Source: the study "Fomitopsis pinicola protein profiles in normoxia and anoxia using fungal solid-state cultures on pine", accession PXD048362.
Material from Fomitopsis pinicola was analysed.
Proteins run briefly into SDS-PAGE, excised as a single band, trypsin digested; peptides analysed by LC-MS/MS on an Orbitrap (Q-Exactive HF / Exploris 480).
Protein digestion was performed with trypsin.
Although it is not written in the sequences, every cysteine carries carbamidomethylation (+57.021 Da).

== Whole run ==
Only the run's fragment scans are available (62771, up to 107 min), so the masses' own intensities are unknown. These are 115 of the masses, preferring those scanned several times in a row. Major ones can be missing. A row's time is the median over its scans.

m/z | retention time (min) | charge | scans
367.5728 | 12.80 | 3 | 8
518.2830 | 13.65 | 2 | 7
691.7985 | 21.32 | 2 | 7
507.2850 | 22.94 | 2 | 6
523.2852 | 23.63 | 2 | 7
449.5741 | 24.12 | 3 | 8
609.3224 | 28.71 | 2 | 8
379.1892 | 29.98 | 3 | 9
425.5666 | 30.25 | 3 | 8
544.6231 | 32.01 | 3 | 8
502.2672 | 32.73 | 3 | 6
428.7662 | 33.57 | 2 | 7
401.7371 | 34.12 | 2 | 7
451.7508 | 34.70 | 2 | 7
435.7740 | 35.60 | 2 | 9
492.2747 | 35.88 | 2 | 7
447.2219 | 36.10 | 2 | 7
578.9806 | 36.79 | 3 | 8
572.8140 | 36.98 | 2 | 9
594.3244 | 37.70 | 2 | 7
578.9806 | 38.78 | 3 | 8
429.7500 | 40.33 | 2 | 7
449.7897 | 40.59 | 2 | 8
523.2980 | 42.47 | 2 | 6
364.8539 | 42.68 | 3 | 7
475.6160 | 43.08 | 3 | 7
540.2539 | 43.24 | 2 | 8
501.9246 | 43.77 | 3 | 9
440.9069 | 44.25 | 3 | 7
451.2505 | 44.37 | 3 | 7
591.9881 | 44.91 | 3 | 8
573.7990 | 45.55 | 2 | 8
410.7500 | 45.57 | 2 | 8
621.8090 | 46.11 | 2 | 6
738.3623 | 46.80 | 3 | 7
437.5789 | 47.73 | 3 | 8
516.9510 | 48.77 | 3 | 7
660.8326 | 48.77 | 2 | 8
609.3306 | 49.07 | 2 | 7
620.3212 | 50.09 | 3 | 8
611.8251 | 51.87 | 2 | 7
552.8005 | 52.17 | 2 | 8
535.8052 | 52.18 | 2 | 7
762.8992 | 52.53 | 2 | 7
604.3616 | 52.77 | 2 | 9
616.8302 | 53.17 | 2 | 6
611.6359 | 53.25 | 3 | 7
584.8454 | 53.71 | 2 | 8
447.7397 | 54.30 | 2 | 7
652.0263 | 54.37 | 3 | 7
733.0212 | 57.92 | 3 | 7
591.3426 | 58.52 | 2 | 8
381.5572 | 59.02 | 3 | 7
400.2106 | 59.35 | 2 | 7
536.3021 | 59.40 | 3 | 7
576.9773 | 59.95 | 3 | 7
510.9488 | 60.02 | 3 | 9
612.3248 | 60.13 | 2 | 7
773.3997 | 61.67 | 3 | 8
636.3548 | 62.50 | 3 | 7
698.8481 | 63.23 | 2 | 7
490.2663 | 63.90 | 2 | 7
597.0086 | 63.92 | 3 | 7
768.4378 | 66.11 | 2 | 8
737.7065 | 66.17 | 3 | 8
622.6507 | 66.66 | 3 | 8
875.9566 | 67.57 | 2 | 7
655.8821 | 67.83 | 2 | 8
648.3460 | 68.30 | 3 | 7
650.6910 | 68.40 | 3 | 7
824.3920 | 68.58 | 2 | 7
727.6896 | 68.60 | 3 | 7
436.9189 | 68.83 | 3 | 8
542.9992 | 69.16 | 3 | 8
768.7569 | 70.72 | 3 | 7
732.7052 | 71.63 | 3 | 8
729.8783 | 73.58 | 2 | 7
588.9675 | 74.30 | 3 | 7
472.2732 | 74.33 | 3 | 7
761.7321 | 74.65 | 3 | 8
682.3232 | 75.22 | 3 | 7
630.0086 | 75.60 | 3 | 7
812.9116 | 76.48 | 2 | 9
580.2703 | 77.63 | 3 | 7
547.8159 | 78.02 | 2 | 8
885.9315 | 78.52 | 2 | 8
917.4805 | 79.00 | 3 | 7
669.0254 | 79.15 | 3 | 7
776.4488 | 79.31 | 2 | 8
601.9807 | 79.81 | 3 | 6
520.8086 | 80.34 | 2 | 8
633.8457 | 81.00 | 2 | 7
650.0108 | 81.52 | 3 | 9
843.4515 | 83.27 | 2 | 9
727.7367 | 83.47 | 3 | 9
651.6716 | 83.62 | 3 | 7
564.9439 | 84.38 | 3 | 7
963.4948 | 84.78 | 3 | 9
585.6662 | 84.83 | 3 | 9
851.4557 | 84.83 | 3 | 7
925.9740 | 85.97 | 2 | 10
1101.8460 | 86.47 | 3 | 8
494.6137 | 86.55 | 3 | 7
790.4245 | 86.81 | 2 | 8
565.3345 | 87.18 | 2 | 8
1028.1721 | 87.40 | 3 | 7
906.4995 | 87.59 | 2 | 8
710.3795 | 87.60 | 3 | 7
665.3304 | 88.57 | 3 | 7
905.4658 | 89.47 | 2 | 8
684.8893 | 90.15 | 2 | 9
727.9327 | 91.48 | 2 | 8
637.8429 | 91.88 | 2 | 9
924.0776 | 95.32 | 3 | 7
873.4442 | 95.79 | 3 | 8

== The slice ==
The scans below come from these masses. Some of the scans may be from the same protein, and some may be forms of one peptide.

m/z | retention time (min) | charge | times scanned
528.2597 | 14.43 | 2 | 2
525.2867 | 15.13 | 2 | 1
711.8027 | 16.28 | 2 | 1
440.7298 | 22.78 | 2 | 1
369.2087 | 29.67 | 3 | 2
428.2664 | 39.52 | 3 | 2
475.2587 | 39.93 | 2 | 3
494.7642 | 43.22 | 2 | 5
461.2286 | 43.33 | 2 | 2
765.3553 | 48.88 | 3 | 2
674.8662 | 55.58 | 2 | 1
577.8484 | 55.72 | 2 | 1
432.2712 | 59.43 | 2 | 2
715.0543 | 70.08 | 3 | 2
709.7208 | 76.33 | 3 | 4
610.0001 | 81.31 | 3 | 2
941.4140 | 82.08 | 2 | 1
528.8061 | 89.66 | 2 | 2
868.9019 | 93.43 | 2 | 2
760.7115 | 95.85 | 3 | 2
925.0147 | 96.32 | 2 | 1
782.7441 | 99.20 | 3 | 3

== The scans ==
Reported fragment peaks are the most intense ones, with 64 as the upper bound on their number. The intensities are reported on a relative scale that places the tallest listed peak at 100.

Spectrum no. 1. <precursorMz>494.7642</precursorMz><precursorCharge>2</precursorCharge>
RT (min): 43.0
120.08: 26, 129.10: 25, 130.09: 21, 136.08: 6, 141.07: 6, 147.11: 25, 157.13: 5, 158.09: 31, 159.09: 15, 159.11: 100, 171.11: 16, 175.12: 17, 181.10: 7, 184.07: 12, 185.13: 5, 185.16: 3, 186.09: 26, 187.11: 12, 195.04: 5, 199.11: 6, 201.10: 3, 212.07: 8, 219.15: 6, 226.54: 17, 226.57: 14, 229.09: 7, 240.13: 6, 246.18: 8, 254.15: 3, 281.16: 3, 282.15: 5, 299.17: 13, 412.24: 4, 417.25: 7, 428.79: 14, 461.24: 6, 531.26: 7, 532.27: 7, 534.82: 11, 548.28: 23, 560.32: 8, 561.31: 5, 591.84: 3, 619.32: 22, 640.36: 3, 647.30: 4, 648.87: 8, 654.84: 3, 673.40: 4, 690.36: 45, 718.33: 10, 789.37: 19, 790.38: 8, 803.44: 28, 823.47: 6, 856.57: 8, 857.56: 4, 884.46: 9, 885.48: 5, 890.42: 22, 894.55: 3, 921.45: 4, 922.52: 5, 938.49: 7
Assigned peaks: 175.12 is y(1) | 548.28 is y(4) | 619.32 is y(5) | 690.36 is y(6) | 803.44 is y(7) | 186.09 is b(2) | 299.17 is b(3) | 531.26 is y(4)-NH3 | 281.16 is b(3)-H2O | 282.15 is b(3)-NH3 | 158.09 is a(2) | 240.13 is internal AAP | 120.08 is imm. F
Proposed peptide: NALAAPFER
Confidence in the match: near certain, 99%
Other candidates: none
From: Arp2/3 complex 34 kDa subunit (FOMPIDRAFT_162548, S8DLP8, Fomitopsis schrenkii)

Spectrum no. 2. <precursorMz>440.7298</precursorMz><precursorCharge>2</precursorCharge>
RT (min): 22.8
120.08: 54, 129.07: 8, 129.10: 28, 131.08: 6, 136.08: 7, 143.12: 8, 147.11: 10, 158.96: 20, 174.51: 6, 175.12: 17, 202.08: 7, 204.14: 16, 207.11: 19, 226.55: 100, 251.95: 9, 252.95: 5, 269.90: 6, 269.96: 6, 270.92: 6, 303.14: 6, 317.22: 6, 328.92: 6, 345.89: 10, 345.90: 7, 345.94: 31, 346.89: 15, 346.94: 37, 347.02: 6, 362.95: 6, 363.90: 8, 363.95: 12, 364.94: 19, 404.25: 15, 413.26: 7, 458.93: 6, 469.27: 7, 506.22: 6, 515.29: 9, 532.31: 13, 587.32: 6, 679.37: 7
Assigned peaks: 147.11 is y(1) | 204.14 is y(2) | 317.22 is y(3) | 404.25 is y(4) | 532.31 is y(5) | 679.37 is y(6) | 202.08 is b(3) | 129.10 is y(1)-H2O | 515.29 is y(5)-NH3 | 120.08 is imm. F
Proposed peptide: GGSFQSLGK
Confidence in the match: near certain, 99%
Other candidates: none
From: Glucosidase 2 subunit beta (FOMPIDRAFT_1142619, S8EF42, Fomitopsis schrenkii)

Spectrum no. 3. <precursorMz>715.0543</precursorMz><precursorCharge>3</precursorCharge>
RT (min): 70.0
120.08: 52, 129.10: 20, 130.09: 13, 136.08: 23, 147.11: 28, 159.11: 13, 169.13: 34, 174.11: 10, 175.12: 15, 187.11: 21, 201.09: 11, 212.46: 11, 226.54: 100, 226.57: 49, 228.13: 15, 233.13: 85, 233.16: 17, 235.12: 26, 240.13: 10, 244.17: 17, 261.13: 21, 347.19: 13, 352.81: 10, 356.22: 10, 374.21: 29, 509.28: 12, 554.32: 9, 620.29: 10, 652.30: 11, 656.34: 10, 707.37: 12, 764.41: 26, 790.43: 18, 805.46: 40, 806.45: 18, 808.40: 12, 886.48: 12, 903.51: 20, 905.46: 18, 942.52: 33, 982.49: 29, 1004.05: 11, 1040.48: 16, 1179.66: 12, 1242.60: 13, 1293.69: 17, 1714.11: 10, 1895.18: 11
Assigned peaks: 147.11 is y(1) | 347.19 is y(3) | 790.43 is y(7) | 903.51 is y(8) | 1179.66 is y(10) | 1293.69 is y(11) | 764.41 is y(13)++ | 261.13 is b(2) | 374.21 is b(3) | 129.10 is y(1)-H2O | 130.09 is y(1)-NH3 | 886.48 is y(8)-NH3 | 707.37 is y(12)-NH3++ | 233.13 is a(2) | 356.22 is internal LLE | 136.08 is imm. Y
Proposed peptide: M(+15.99)ILLEPHNYIIQTTLAEK
Confidence in the match: near certain, 99%
Other candidates: none
From: Arp2/3 complex 34 kDa subunit (FOMPIDRAFT_162548, S8DLP8, Fomitopsis schrenkii)

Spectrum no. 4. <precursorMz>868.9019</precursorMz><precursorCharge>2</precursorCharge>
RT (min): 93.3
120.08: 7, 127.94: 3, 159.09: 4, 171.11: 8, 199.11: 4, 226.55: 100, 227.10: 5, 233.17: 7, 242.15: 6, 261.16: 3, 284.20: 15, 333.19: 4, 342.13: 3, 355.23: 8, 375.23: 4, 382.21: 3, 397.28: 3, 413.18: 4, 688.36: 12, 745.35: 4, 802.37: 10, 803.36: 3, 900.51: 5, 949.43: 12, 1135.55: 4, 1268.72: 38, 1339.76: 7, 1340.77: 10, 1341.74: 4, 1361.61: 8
Assigned peaks: 333.19 is y(2) | 745.35 is y(6) | 802.37 is y(7) | 949.43 is y(8) | 1361.61 is y(11) | 261.16 is b(2) | 803.36 is y(13)-H2O++ | 233.17 is a(2) | 342.13 is internal DPE | 413.18 is internal PEW | 120.08 is imm. F | 159.09 is imm. W
Proposed peptide: LFDPEWFGPEGEWK
Confidence in the match: very likely, 90%
Other candidates: none
From: Glucosidase 2 subunit beta (FOMPIDRAFT_1142619, S8EF42, Fomitopsis schrenkii)
Further peaks fit a co-eluting peptide: VALIAPTGLLVPTDLSR (2+, m/z 868.52): 171.11 is b(2) | 284.20 is b(3) | 375.23 is y(3) | 397.28 is b(4) | 688.36 is y(6) | 900.51 is y(8) | 1268.72 is y(12) | 1339.76 is y(13)

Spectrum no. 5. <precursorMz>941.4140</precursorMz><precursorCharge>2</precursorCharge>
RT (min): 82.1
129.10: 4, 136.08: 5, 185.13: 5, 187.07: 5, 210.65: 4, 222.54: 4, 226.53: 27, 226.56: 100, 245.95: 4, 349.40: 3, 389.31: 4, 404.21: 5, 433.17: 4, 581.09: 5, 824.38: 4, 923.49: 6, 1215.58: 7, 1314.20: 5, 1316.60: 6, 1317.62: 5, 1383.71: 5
Assigned peaks: 404.21 is y(4) | 1215.58 is y(10) | 1316.60 is y(11) | 129.10 is y(1)-H2O | 824.38 is y(14)-H2O++ | 136.08 is imm. Y
Proposed peptide: DTGEYTYEVCLFGEAK
Confidence in the match: toss-up, 60%
Other candidates: none
From: Glucosidase 2 subunit beta (FOMPIDRAFT_1142619, S8EF42, Fomitopsis schrenkii), if the peptide is right

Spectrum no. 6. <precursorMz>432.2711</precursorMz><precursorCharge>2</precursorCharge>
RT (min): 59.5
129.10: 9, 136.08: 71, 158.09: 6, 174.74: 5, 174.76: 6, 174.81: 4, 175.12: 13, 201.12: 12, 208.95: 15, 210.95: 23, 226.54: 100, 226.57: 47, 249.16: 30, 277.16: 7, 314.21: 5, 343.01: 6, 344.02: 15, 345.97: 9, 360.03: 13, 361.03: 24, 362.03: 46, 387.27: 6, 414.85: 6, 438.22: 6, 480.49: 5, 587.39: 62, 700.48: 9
Assigned peaks: 175.12 is y(1) | 387.27 is y(3) | 587.39 is y(5) | 700.48 is y(6) | 277.16 is b(2) | 158.09 is y(1)-NH3 | 249.16 is a(2) | 314.21 is internal LSL | 136.08 is imm. Y
Proposed peptide: YLSLLVR
Confidence in the match: very likely, 90%
Other candidates: none
From: O-methyltransferase family 3 protein (FOMPIDRAFT_1110334, S8ELL7, Fomitopsis schrenkii)

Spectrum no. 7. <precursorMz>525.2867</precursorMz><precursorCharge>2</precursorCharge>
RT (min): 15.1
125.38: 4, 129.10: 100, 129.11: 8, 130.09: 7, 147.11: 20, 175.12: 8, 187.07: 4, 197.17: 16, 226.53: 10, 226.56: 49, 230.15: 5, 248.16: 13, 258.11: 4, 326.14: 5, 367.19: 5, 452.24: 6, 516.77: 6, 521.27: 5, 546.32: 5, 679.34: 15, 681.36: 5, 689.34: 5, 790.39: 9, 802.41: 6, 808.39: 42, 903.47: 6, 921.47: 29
Assigned peaks: 147.11 is y(1) | 248.16 is y(2) | 521.27 is y(4) | 679.34 is y(6) | 808.39 is y(7) | 921.47 is y(8) | 689.34 is b(6) | 802.41 is b(7) | 903.47 is b(8) | 452.24 is b(8)++ | 129.10 is y(1)-H2O | 130.09 is y(1)-NH3 | 230.15 is y(2)-H2O | 790.39 is y(7)-H2O | 516.77 is prec-NH3++
Proposed peptide: KLEGTCLTK
Confidence in the match: near certain, 99%
Other candidates: none
From: Glucosidase 2 subunit beta (FOMPIDRAFT_1142619, S8EF42, Fomitopsis schrenkii)

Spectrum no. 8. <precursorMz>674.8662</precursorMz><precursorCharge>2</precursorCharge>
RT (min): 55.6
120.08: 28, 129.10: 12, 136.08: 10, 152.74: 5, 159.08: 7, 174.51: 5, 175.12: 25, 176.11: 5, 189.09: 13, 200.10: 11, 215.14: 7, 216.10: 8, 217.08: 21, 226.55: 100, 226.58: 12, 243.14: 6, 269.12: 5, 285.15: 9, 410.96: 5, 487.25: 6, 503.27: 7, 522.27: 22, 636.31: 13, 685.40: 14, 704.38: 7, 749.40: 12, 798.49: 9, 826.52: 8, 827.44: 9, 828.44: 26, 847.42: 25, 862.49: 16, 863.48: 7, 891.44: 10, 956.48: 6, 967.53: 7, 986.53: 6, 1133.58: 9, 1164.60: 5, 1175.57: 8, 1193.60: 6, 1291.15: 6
Assigned peaks: 175.12 is y(1) | 636.31 is y(5) | 749.40 is y(6) | 862.49 is y(7) | 159.08 is b(2) | 487.25 is b(5) | 685.40 is y(6)-CH4SO
Proposed peptide: SATNILLSM(+15.99)NIR
Confidence in the match: very likely, 90%
Other candidates: none
From: Arp2/3 complex 34 kDa subunit (FOMPIDRAFT_162548, S8DLP8, Fomitopsis schrenkii)

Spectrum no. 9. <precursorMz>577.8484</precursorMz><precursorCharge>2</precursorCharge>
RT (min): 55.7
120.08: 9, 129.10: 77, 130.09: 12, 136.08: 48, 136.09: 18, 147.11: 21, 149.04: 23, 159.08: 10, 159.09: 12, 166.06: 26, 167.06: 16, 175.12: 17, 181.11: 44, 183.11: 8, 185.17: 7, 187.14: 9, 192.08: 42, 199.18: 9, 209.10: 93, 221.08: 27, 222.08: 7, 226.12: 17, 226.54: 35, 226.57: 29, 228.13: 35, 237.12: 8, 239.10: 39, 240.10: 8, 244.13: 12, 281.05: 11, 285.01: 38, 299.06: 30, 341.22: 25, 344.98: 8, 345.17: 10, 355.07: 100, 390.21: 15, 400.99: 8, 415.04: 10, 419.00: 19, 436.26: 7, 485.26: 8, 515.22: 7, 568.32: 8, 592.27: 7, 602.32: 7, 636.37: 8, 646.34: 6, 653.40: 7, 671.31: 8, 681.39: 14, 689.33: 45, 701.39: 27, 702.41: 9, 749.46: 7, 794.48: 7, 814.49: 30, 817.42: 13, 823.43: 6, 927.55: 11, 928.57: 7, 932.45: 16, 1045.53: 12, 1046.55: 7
Assigned peaks: 175.12 is y(1) | 602.32 is y(5) | 701.39 is y(6) | 814.49 is y(7) | 927.55 is y(8) | 228.13 is b(3) | 341.22 is b(4)
Proposed peptide: GAVIIVDNVVR
Confidence in the match: very likely, 90%
Other candidates: none
From: O-methyltransferase family 3 protein (FOMPIDRAFT_1110334, S8ELL7, Fomitopsis schrenkii)

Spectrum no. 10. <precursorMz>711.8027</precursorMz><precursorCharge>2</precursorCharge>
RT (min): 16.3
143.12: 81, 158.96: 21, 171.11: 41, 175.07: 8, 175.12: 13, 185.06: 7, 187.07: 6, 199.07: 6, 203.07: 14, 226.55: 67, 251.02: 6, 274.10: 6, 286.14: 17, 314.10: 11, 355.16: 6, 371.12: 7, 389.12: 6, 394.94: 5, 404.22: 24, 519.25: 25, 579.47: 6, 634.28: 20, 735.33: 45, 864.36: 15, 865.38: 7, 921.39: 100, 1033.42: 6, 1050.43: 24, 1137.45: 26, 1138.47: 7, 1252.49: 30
Assigned peaks: 175.12 is y(1) | 404.22 is y(4) | 519.25 is y(5) | 634.28 is y(6) | 735.33 is y(7) | 864.36 is y(8) | 921.39 is y(9) | 1050.43 is y(10) | 1252.49 is y(12) | 171.11 is b(2) | 286.14 is b(3) | 355.16 is b(4)-H2O | 143.12 is a(2) | 175.07 is internal DS-CO | 185.06 is internal DS-H2O | 187.07 is internal EG | 203.07 is internal DS | 274.10 is internal SEG
Proposed peptide: GIDSEGETDN(+0.98)SAAR
Confidence in the match: near certain, 99%
Other candidates: none
From: Glucosidase 2 subunit beta (FOMPIDRAFT_1142619, S8EF42, Fomitopsis schrenkii)

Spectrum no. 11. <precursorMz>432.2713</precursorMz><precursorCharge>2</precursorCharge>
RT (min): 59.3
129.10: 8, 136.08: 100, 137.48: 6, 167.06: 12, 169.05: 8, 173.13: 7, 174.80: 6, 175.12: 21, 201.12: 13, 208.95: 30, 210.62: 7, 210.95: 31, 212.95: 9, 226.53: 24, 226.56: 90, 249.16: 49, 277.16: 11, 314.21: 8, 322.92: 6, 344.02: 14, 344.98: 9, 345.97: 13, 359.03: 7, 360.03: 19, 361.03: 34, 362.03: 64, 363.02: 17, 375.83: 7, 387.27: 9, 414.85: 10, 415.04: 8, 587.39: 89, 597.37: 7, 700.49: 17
The same precursor as scan 6 and at about the same time. Shared peaks include scan 6's b(2), y(1), y(3) and y(5).
Assigned peaks: 175.12 is y(1) | 387.27 is y(3) | 587.39 is y(5) | 277.16 is b(2) | 249.16 is a(2) | 314.21 is internal LSL | 136.08 is imm. Y
Proposed peptide: YLSLLVR
Confidence in the match: likely, 80%
Other candidates: none
From: O-methyltransferase family 3 protein (FOMPIDRAFT_1110334, S8ELL7, Fomitopsis schrenkii), if the peptide is right

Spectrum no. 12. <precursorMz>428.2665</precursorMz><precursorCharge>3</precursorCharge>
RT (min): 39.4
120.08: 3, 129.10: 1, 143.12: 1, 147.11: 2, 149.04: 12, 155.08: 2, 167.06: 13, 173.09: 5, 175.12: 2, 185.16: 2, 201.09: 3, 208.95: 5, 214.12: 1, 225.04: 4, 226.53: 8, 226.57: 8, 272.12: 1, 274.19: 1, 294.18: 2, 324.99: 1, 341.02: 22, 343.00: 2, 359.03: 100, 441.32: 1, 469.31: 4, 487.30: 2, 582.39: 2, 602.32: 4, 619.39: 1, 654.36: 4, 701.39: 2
Compared with scan 9, this peptide measures about 128.10 Da heavier. The peaks in common include scan 9's y(1), y(5) and y(6). Moved by the same mass: scan 9's b(4) to 469.31 (b(5) here).
Assigned peaks: 175.12 is y(1) | 274.19 is y(2) | 487.30 is y(4) | 602.32 is y(5) | 701.39 is y(6) | 469.31 is b(5) | 582.39 is b(6) | 120.08 is b(3)-H2O++ | 441.32 is a(5)
Proposed peptide: KGAVIIVDNVVR
Confidence in the match: very likely, 90%
Other candidates: none
From: O-methyltransferase family 3 protein (FOMPIDRAFT_1110334, S8ELL7, Fomitopsis schrenkii)

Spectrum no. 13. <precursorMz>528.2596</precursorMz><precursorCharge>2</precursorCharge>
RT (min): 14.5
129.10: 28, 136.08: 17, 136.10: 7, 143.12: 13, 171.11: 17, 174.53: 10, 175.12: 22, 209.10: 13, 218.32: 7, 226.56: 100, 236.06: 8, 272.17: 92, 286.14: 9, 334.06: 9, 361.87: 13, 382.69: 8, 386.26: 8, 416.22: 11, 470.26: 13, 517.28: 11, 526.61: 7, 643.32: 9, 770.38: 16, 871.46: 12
Assigned peaks: 175.12 is y(1) | 272.17 is y(2) | 770.38 is y(7) | 171.11 is b(2) | 286.14 is b(3) | 143.12 is a(2)
Proposed peptide: VADPTNADPR
Confidence in the match: very likely, 90%
Other candidates: none
From: O-methyltransferase family 3 protein (FOMPIDRAFT_1110334, S8ELL7, Fomitopsis schrenkii)

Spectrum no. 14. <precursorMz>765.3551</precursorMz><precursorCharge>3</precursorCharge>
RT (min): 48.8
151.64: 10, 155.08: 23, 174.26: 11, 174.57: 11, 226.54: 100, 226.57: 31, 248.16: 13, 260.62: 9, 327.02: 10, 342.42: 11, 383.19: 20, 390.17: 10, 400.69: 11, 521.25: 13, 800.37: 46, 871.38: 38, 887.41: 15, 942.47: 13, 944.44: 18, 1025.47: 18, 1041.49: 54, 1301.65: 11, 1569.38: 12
Assigned peaks: 248.16 is y(2) | 800.37 is y(6) | 400.69 is y(6)++ | 887.41 is y(7) | 944.44 is y(8) | 1041.49 is y(9) | 521.25 is y(9)++ | 871.38 is b(7) | 1025.47 is b(9) | 155.08 is internal PG | 383.19 is internal PGVE | 390.17 is internal PEY
Proposed peptide: FTHWNNAPGVEPGSPEYYTK
Confidence in the match: very likely, 90%
Other candidates: none
From: Glucosidase 2 subunit beta (FOMPIDRAFT_1142619, S8EF42, Fomitopsis schrenkii)

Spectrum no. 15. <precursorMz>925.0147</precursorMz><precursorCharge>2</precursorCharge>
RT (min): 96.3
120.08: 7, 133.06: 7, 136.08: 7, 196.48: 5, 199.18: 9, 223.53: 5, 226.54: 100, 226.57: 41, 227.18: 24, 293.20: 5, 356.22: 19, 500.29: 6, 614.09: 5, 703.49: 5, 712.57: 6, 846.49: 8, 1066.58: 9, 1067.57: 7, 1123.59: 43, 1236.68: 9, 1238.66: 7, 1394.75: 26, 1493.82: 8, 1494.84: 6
Assigned peaks: 846.49 is y(7) | 1066.58 is y(9) | 1123.59 is y(10) | 1236.68 is y(11) | 1394.75 is y(13) | 1493.82 is y(14) | 227.18 is b(2) | 356.22 is b(3) | 199.18 is a(2) | 136.08 is imm. Y
Proposed peptide: ILEVGTLGGYSTIWLAR
Confidence in the match: very likely, 90%
Other candidates: none
From: O-methyltransferase family 3 protein (FOMPIDRAFT_1110334, S8ELL7, Fomitopsis schrenkii)

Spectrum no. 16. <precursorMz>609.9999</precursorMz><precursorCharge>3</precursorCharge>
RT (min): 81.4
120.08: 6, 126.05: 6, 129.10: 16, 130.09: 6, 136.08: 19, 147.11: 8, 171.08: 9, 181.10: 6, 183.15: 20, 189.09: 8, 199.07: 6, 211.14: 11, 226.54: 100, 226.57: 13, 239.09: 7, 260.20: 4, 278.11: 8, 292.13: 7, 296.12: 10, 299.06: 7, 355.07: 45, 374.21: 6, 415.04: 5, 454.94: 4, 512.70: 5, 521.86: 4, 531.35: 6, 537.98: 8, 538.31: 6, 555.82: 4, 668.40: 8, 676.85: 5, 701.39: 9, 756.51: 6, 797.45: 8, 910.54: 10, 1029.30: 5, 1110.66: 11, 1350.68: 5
Assigned peaks: 147.11 is y(1) | 260.20 is y(2) | 531.35 is y(5) | 668.40 is y(6) | 797.45 is y(7) | 910.54 is y(8) | 1110.66 is y(10) | 555.82 is y(10)++ | 701.39 is y(12)++ | 537.98 is y(14)+++ | 129.10 is y(1)-H2O | 130.09 is y(1)-NH3 | 199.07 is b(2)-H2O | 296.12 is b(3)-H2O | 189.09 is a(2) | 374.21 is internal PLY | 136.08 is imm. Y
Proposed peptide: ESPLYQSLIEHSLALK
Confidence in the match: near certain, 99%
Other candidates: none
From: Glucosidase 2 subunit beta (FOMPIDRAFT_1142619, S8EF42, Fomitopsis schrenkii)

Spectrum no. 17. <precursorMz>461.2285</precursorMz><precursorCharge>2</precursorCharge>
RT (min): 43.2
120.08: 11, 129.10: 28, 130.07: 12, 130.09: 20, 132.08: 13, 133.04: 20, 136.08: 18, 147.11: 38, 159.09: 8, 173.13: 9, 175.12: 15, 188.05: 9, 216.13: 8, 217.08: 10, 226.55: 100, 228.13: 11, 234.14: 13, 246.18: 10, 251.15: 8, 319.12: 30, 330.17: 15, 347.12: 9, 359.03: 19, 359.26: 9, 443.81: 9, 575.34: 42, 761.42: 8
Assigned peaks: 147.11 is y(1) | 246.18 is y(2) | 359.26 is y(3) | 575.34 is y(5) | 761.42 is y(6) | 347.12 is b(2) | 129.10 is y(1)-H2O | 130.09 is y(1)-NH3 | 133.04 is a(1) | 319.12 is a(2) | 330.17 is internal SEL | 159.09 is imm. W
Proposed peptide: CWSELVK
Confidence in the match: near certain, 99%
Other candidates: none
From: Arp2/3 complex 34 kDa subunit (FOMPIDRAFT_162548, S8DLP8, Fomitopsis schrenkii)

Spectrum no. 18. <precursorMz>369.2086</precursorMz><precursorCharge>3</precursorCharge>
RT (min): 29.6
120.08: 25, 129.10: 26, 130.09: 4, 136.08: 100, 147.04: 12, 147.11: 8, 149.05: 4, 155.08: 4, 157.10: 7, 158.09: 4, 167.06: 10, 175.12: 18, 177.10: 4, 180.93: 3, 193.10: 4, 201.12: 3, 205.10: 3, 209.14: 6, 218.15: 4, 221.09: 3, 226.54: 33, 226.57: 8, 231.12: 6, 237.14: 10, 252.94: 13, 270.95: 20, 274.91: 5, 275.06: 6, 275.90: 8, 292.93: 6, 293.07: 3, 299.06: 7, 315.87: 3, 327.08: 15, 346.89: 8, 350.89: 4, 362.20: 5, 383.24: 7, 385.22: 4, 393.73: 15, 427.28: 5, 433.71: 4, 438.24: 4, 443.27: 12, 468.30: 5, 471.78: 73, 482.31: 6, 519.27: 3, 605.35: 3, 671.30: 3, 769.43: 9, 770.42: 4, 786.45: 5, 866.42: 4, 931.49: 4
Assigned peaks: 175.12 is y(1) | 786.45 is y(6) | 393.73 is y(6)++ | 443.27 is y(7)++ | 471.78 is y(8)++ | 221.09 is b(2) | 931.49 is b(8) | 158.09 is y(1)-NH3 | 427.28 is y(3)-NH3 | 769.43 is y(6)-NH3 | 385.22 is y(6)-NH3++ | 193.10 is a(2) | 129.10 is internal GV-CO | 157.10 is internal GV | 136.08 is imm. Y
Proposed peptide: YGVNEVLRR
Confidence in the match: very likely, 95%
Other candidates: none
From: Arp2/3 complex 34 kDa subunit (FOMPIDRAFT_162548, S8DLP8, Fomitopsis schrenkii)

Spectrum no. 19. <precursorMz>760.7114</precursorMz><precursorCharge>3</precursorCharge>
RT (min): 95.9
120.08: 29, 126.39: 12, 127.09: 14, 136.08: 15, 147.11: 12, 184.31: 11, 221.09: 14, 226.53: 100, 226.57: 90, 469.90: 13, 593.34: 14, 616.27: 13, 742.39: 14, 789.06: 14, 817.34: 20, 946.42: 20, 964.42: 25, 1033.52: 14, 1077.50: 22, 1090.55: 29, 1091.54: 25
Assigned peaks: 147.11 is y(1) | 593.34 is y(5) | 1033.52 is y(9) | 1090.55 is y(10) | 616.27 is b(5) | 817.34 is b(7) | 964.42 is b(8) | 1077.50 is b(9) | 946.42 is b(8)-H2O | 120.08 is imm. F | 136.08 is imm. Y
Proposed peptide: SDLYHNSFLLGPDEVLDFAK
Confidence in the match: very likely, 90%
Other candidates: none
From: O-methyltransferase family 3 protein (FOMPIDRAFT_1110334, S8ELL7, Fomitopsis schrenkii)

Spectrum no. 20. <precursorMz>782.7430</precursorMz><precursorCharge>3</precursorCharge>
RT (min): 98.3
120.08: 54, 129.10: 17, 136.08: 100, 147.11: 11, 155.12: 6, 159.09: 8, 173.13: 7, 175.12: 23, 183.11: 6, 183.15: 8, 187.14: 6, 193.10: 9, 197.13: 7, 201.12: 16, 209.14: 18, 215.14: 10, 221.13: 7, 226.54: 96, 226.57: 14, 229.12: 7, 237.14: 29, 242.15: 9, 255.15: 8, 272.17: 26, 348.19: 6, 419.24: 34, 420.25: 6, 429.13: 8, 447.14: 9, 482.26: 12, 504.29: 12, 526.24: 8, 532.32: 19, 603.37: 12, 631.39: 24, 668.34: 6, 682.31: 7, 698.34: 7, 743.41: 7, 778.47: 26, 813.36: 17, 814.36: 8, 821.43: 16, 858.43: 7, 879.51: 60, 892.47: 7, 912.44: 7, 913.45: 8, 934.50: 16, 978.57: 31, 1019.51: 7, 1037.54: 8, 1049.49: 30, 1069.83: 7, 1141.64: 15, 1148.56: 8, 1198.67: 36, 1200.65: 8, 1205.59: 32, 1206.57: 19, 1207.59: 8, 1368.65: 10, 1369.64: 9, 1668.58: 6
Assigned peaks: 175.12 is y(1) | 272.17 is y(2) | 419.24 is y(3) | 532.32 is y(4) | 631.39 is y(5) | 778.47 is y(6) | 879.51 is y(7) | 978.57 is y(8) | 1141.64 is y(9) | 1198.67 is y(10) | 237.14 is b(2) | 504.29 is b(5) | 603.37 is b(6) | 1049.49 is b(10) | 1148.56 is b(11) | 1205.59 is b(12) | 1368.65 is b(13) | 858.43 is b(16)++ | 255.15 is y(2)-NH3 | 913.45 is y(16)-NH3++ | 209.14 is a(2) | 173.13 is internal VT-CO | 183.11 is internal VT-H2O | 197.13 is internal VP | 201.12 is internal VT | 447.14 is internal DSED | 482.26 is internal PGLVD | 120.08 is imm. F | 136.08 is imm. Y
Proposed peptide: HVPGLVDSEDVGYVTFVLFPR
Confidence in the match: near certain, 99%
Other candidates: none
From: Arp2/3 complex 34 kDa subunit (FOMPIDRAFT_162548, S8DLP8, Fomitopsis schrenkii)

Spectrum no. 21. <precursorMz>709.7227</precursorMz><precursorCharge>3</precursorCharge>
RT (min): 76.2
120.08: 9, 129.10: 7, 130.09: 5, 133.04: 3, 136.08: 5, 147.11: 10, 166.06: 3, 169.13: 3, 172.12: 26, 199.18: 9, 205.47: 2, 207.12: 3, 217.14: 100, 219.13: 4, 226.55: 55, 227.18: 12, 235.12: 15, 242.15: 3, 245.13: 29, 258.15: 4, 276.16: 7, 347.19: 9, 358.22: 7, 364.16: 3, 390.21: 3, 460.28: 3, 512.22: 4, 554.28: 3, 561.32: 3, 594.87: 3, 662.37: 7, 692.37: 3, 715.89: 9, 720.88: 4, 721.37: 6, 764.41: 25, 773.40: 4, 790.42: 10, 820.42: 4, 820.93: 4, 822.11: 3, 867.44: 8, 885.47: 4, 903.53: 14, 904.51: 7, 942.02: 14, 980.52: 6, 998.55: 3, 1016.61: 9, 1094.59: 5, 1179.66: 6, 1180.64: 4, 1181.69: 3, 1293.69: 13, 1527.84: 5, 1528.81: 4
Relative to scan 3, this peptide measures about 15.99 Da lighter. Shared peaks include that scan's y(1), y(3), y(7), y(8), y(10), y(11) and y(13)++. Shifted by that mass: scan 3's b(2) to 245.13, b(3) to 358.22.
Assigned peaks: 147.11 is y(1) | 276.16 is y(2) | 347.19 is y(3) | 460.28 is y(4) | 561.32 is y(5) | 662.37 is y(6) | 790.42 is y(7) | 903.53 is y(8) | 1016.61 is y(9) | 1179.66 is y(10) | 1293.69 is y(11) | 715.89 is y(12)++ | 1527.84 is y(13) | 764.41 is y(13)++ | 885.47 is y(15)++ | 942.02 is y(16)++ | 998.55 is y(17)++ | 245.13 is b(2) | 358.22 is b(3) | 129.10 is y(1)-H2O | 130.09 is y(1)-NH3 | 258.15 is y(2)-H2O | 773.40 is y(7)-NH3 | 820.42 is y(14)-NH3++ | 217.14 is a(2) | 199.18 is internal IL-CO | 207.12 is internal PH-CO | 227.18 is internal IL | 235.12 is internal PH | 242.15 is internal IQ | 364.16 is internal EPH | 512.22 is internal PHNY | 136.08 is imm. Y
Proposed peptide: MILLEPHNYIIQTTLAEK
Confidence in the match: near certain, 99%
Other candidates: none
From: Arp2/3 complex 34 kDa subunit (FOMPIDRAFT_162548, S8DLP8, Fomitopsis schrenkii)

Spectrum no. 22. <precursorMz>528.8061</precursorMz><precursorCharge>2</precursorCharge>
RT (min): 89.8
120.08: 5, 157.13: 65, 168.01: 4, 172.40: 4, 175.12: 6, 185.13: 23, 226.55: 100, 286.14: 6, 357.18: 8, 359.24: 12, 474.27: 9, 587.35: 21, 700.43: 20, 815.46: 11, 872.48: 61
Assigned peaks: 175.12 is y(1) | 359.24 is y(3) | 474.27 is y(4) | 587.35 is y(5) | 700.43 is y(6) | 815.46 is y(7) | 872.48 is y(8) | 185.13 is b(2) | 357.18 is b(4) | 157.13 is a(2) | 286.14 is internal LGD
Proposed peptide: ALGDILDALR
Confidence in the match: near certain, 99%
Other candidates: none
From: Glucosidase 2 subunit beta (FOMPIDRAFT_1142619, S8EF42, Fomitopsis schrenkii)

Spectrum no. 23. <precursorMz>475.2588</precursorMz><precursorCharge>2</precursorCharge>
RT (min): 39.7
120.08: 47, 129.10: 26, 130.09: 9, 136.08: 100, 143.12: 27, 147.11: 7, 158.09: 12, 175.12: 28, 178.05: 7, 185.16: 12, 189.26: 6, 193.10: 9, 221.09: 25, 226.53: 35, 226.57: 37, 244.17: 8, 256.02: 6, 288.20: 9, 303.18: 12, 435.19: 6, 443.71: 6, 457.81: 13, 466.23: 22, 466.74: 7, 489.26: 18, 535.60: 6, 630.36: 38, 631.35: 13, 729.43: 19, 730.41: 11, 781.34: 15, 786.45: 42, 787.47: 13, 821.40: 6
Against scan 18, the neutral mass is about 156.10 Da lighter. The peaks in common include scan 18's b(2) and y(1). Shifted by that mass: that scan's y(6) to 630.36 (y(5) here).
Assigned peaks: 175.12 is y(1) | 288.20 is y(2) | 630.36 is y(5) | 729.43 is y(6) | 786.45 is y(7) | 221.09 is b(2) | 158.09 is y(1)-NH3 | 193.10 is a(2) | 136.08 is imm. Y
Proposed peptide: YGVNEVLR
Confidence in the match: near certain, 99%
Other candidates: none
From: Arp2/3 complex 34 kDa subunit (FOMPIDRAFT_162548, S8DLP8, Fomitopsis schrenkii)

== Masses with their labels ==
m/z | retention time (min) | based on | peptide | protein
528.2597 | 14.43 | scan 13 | VADPTNADPR | O-methyltransferase family 3 protein (S8ELL7)
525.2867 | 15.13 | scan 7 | KLEGTCLTK | Glucosidase 2 subunit beta (S8EF42)
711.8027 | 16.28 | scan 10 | GIDSEGETDN(+0.98)SAAR | Glucosidase 2 subunit beta (S8EF42)
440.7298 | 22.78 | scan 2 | GGSFQSLGK | Glucosidase 2 subunit beta (S8EF42)
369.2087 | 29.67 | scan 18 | YGVNEVLRR | Arp2/3 complex 34 kDa subunit (S8DLP8)
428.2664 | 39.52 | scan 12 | KGAVIIVDNVVR | O-methyltransferase family 3 protein (S8ELL7)
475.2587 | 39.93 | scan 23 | YGVNEVLR | Arp2/3 complex 34 kDa subunit (S8DLP8)
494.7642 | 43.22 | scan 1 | NALAAPFER | Arp2/3 complex 34 kDa subunit (S8DLP8)
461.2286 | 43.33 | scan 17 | CWSELVK | Arp2/3 complex 34 kDa subunit (S8DLP8)
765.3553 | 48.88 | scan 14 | FTHWNNAPGVEPGSPEYYTK | Glucosidase 2 subunit beta (S8EF42)
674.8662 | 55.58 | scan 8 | SATNILLSM(+15.99)NIR | Arp2/3 complex 34 kDa subunit (S8DLP8)
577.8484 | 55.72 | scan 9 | GAVIIVDNVVR | O-methyltransferase family 3 protein (S8ELL7)
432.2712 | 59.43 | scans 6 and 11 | YLSLLVR | O-methyltransferase family 3 protein (S8ELL7)
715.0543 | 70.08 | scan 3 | M(+15.99)ILLEPHNYIIQTTLAEK | Arp2/3 complex 34 kDa subunit (S8DLP8)
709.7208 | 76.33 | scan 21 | MILLEPHNYIIQTTLAEK | Arp2/3 complex 34 kDa subunit (S8DLP8)
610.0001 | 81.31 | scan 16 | ESPLYQSLIEHSLALK | Glucosidase 2 subunit beta (S8EF42)
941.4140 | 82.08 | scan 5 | DTGEYTYEVCLFGEAK (uncertain) | Glucosidase 2 subunit beta (S8EF42), if the peptide is right
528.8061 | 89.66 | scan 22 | ALGDILDALR | Glucosidase 2 subunit beta (S8EF42)
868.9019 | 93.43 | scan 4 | LFDPEWFGPEGEWK | Glucosidase 2 subunit beta (S8EF42)
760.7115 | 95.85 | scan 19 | SDLYHNSFLLGPDEVLDFAK | O-methyltransferase family 3 protein (S8ELL7)
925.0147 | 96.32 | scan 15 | ILEVGTLGGYSTIWLAR | O-methyltransferase family 3 protein (S8ELL7)
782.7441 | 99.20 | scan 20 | HVPGLVDSEDVGYVTFVLFPR | Arp2/3 complex 34 kDa subunit (S8DLP8)

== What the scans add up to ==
- Scans 1, 3, 8, 17, 18, 20, 21 and 23: 7 peptides of Arp2/3 complex 34 kDa subunit (FOMPIDRAFT_162548, S8DLP8, Fomitopsis schrenkii). These scans cover residues 1-18, 46-73, 118-126 and 216-236 of its 306 residues.
- Scans 2, 4, 7, 10, 14, 16 and 22: 7 peptides of Glucosidase 2 subunit beta (FOMPIDRAFT_1142619, S8EF42, Fomitopsis schrenkii). These scans cover residues 199-214, 229-238, 366-379, 406-428 and 450-478 of its 541 residues. Scan 5 may belong here too.
- Scans 6, 9, 12, 13, 15 and 19: 6 peptides of O-methyltransferase family 3 protein (FOMPIDRAFT_1110334, S8ELL7, Fomitopsis schrenkii). These scans cover residues 13-32, 52-58, 65-81, 160-171 and 175-184 of its 223 residues. Scan 11 may belong here too.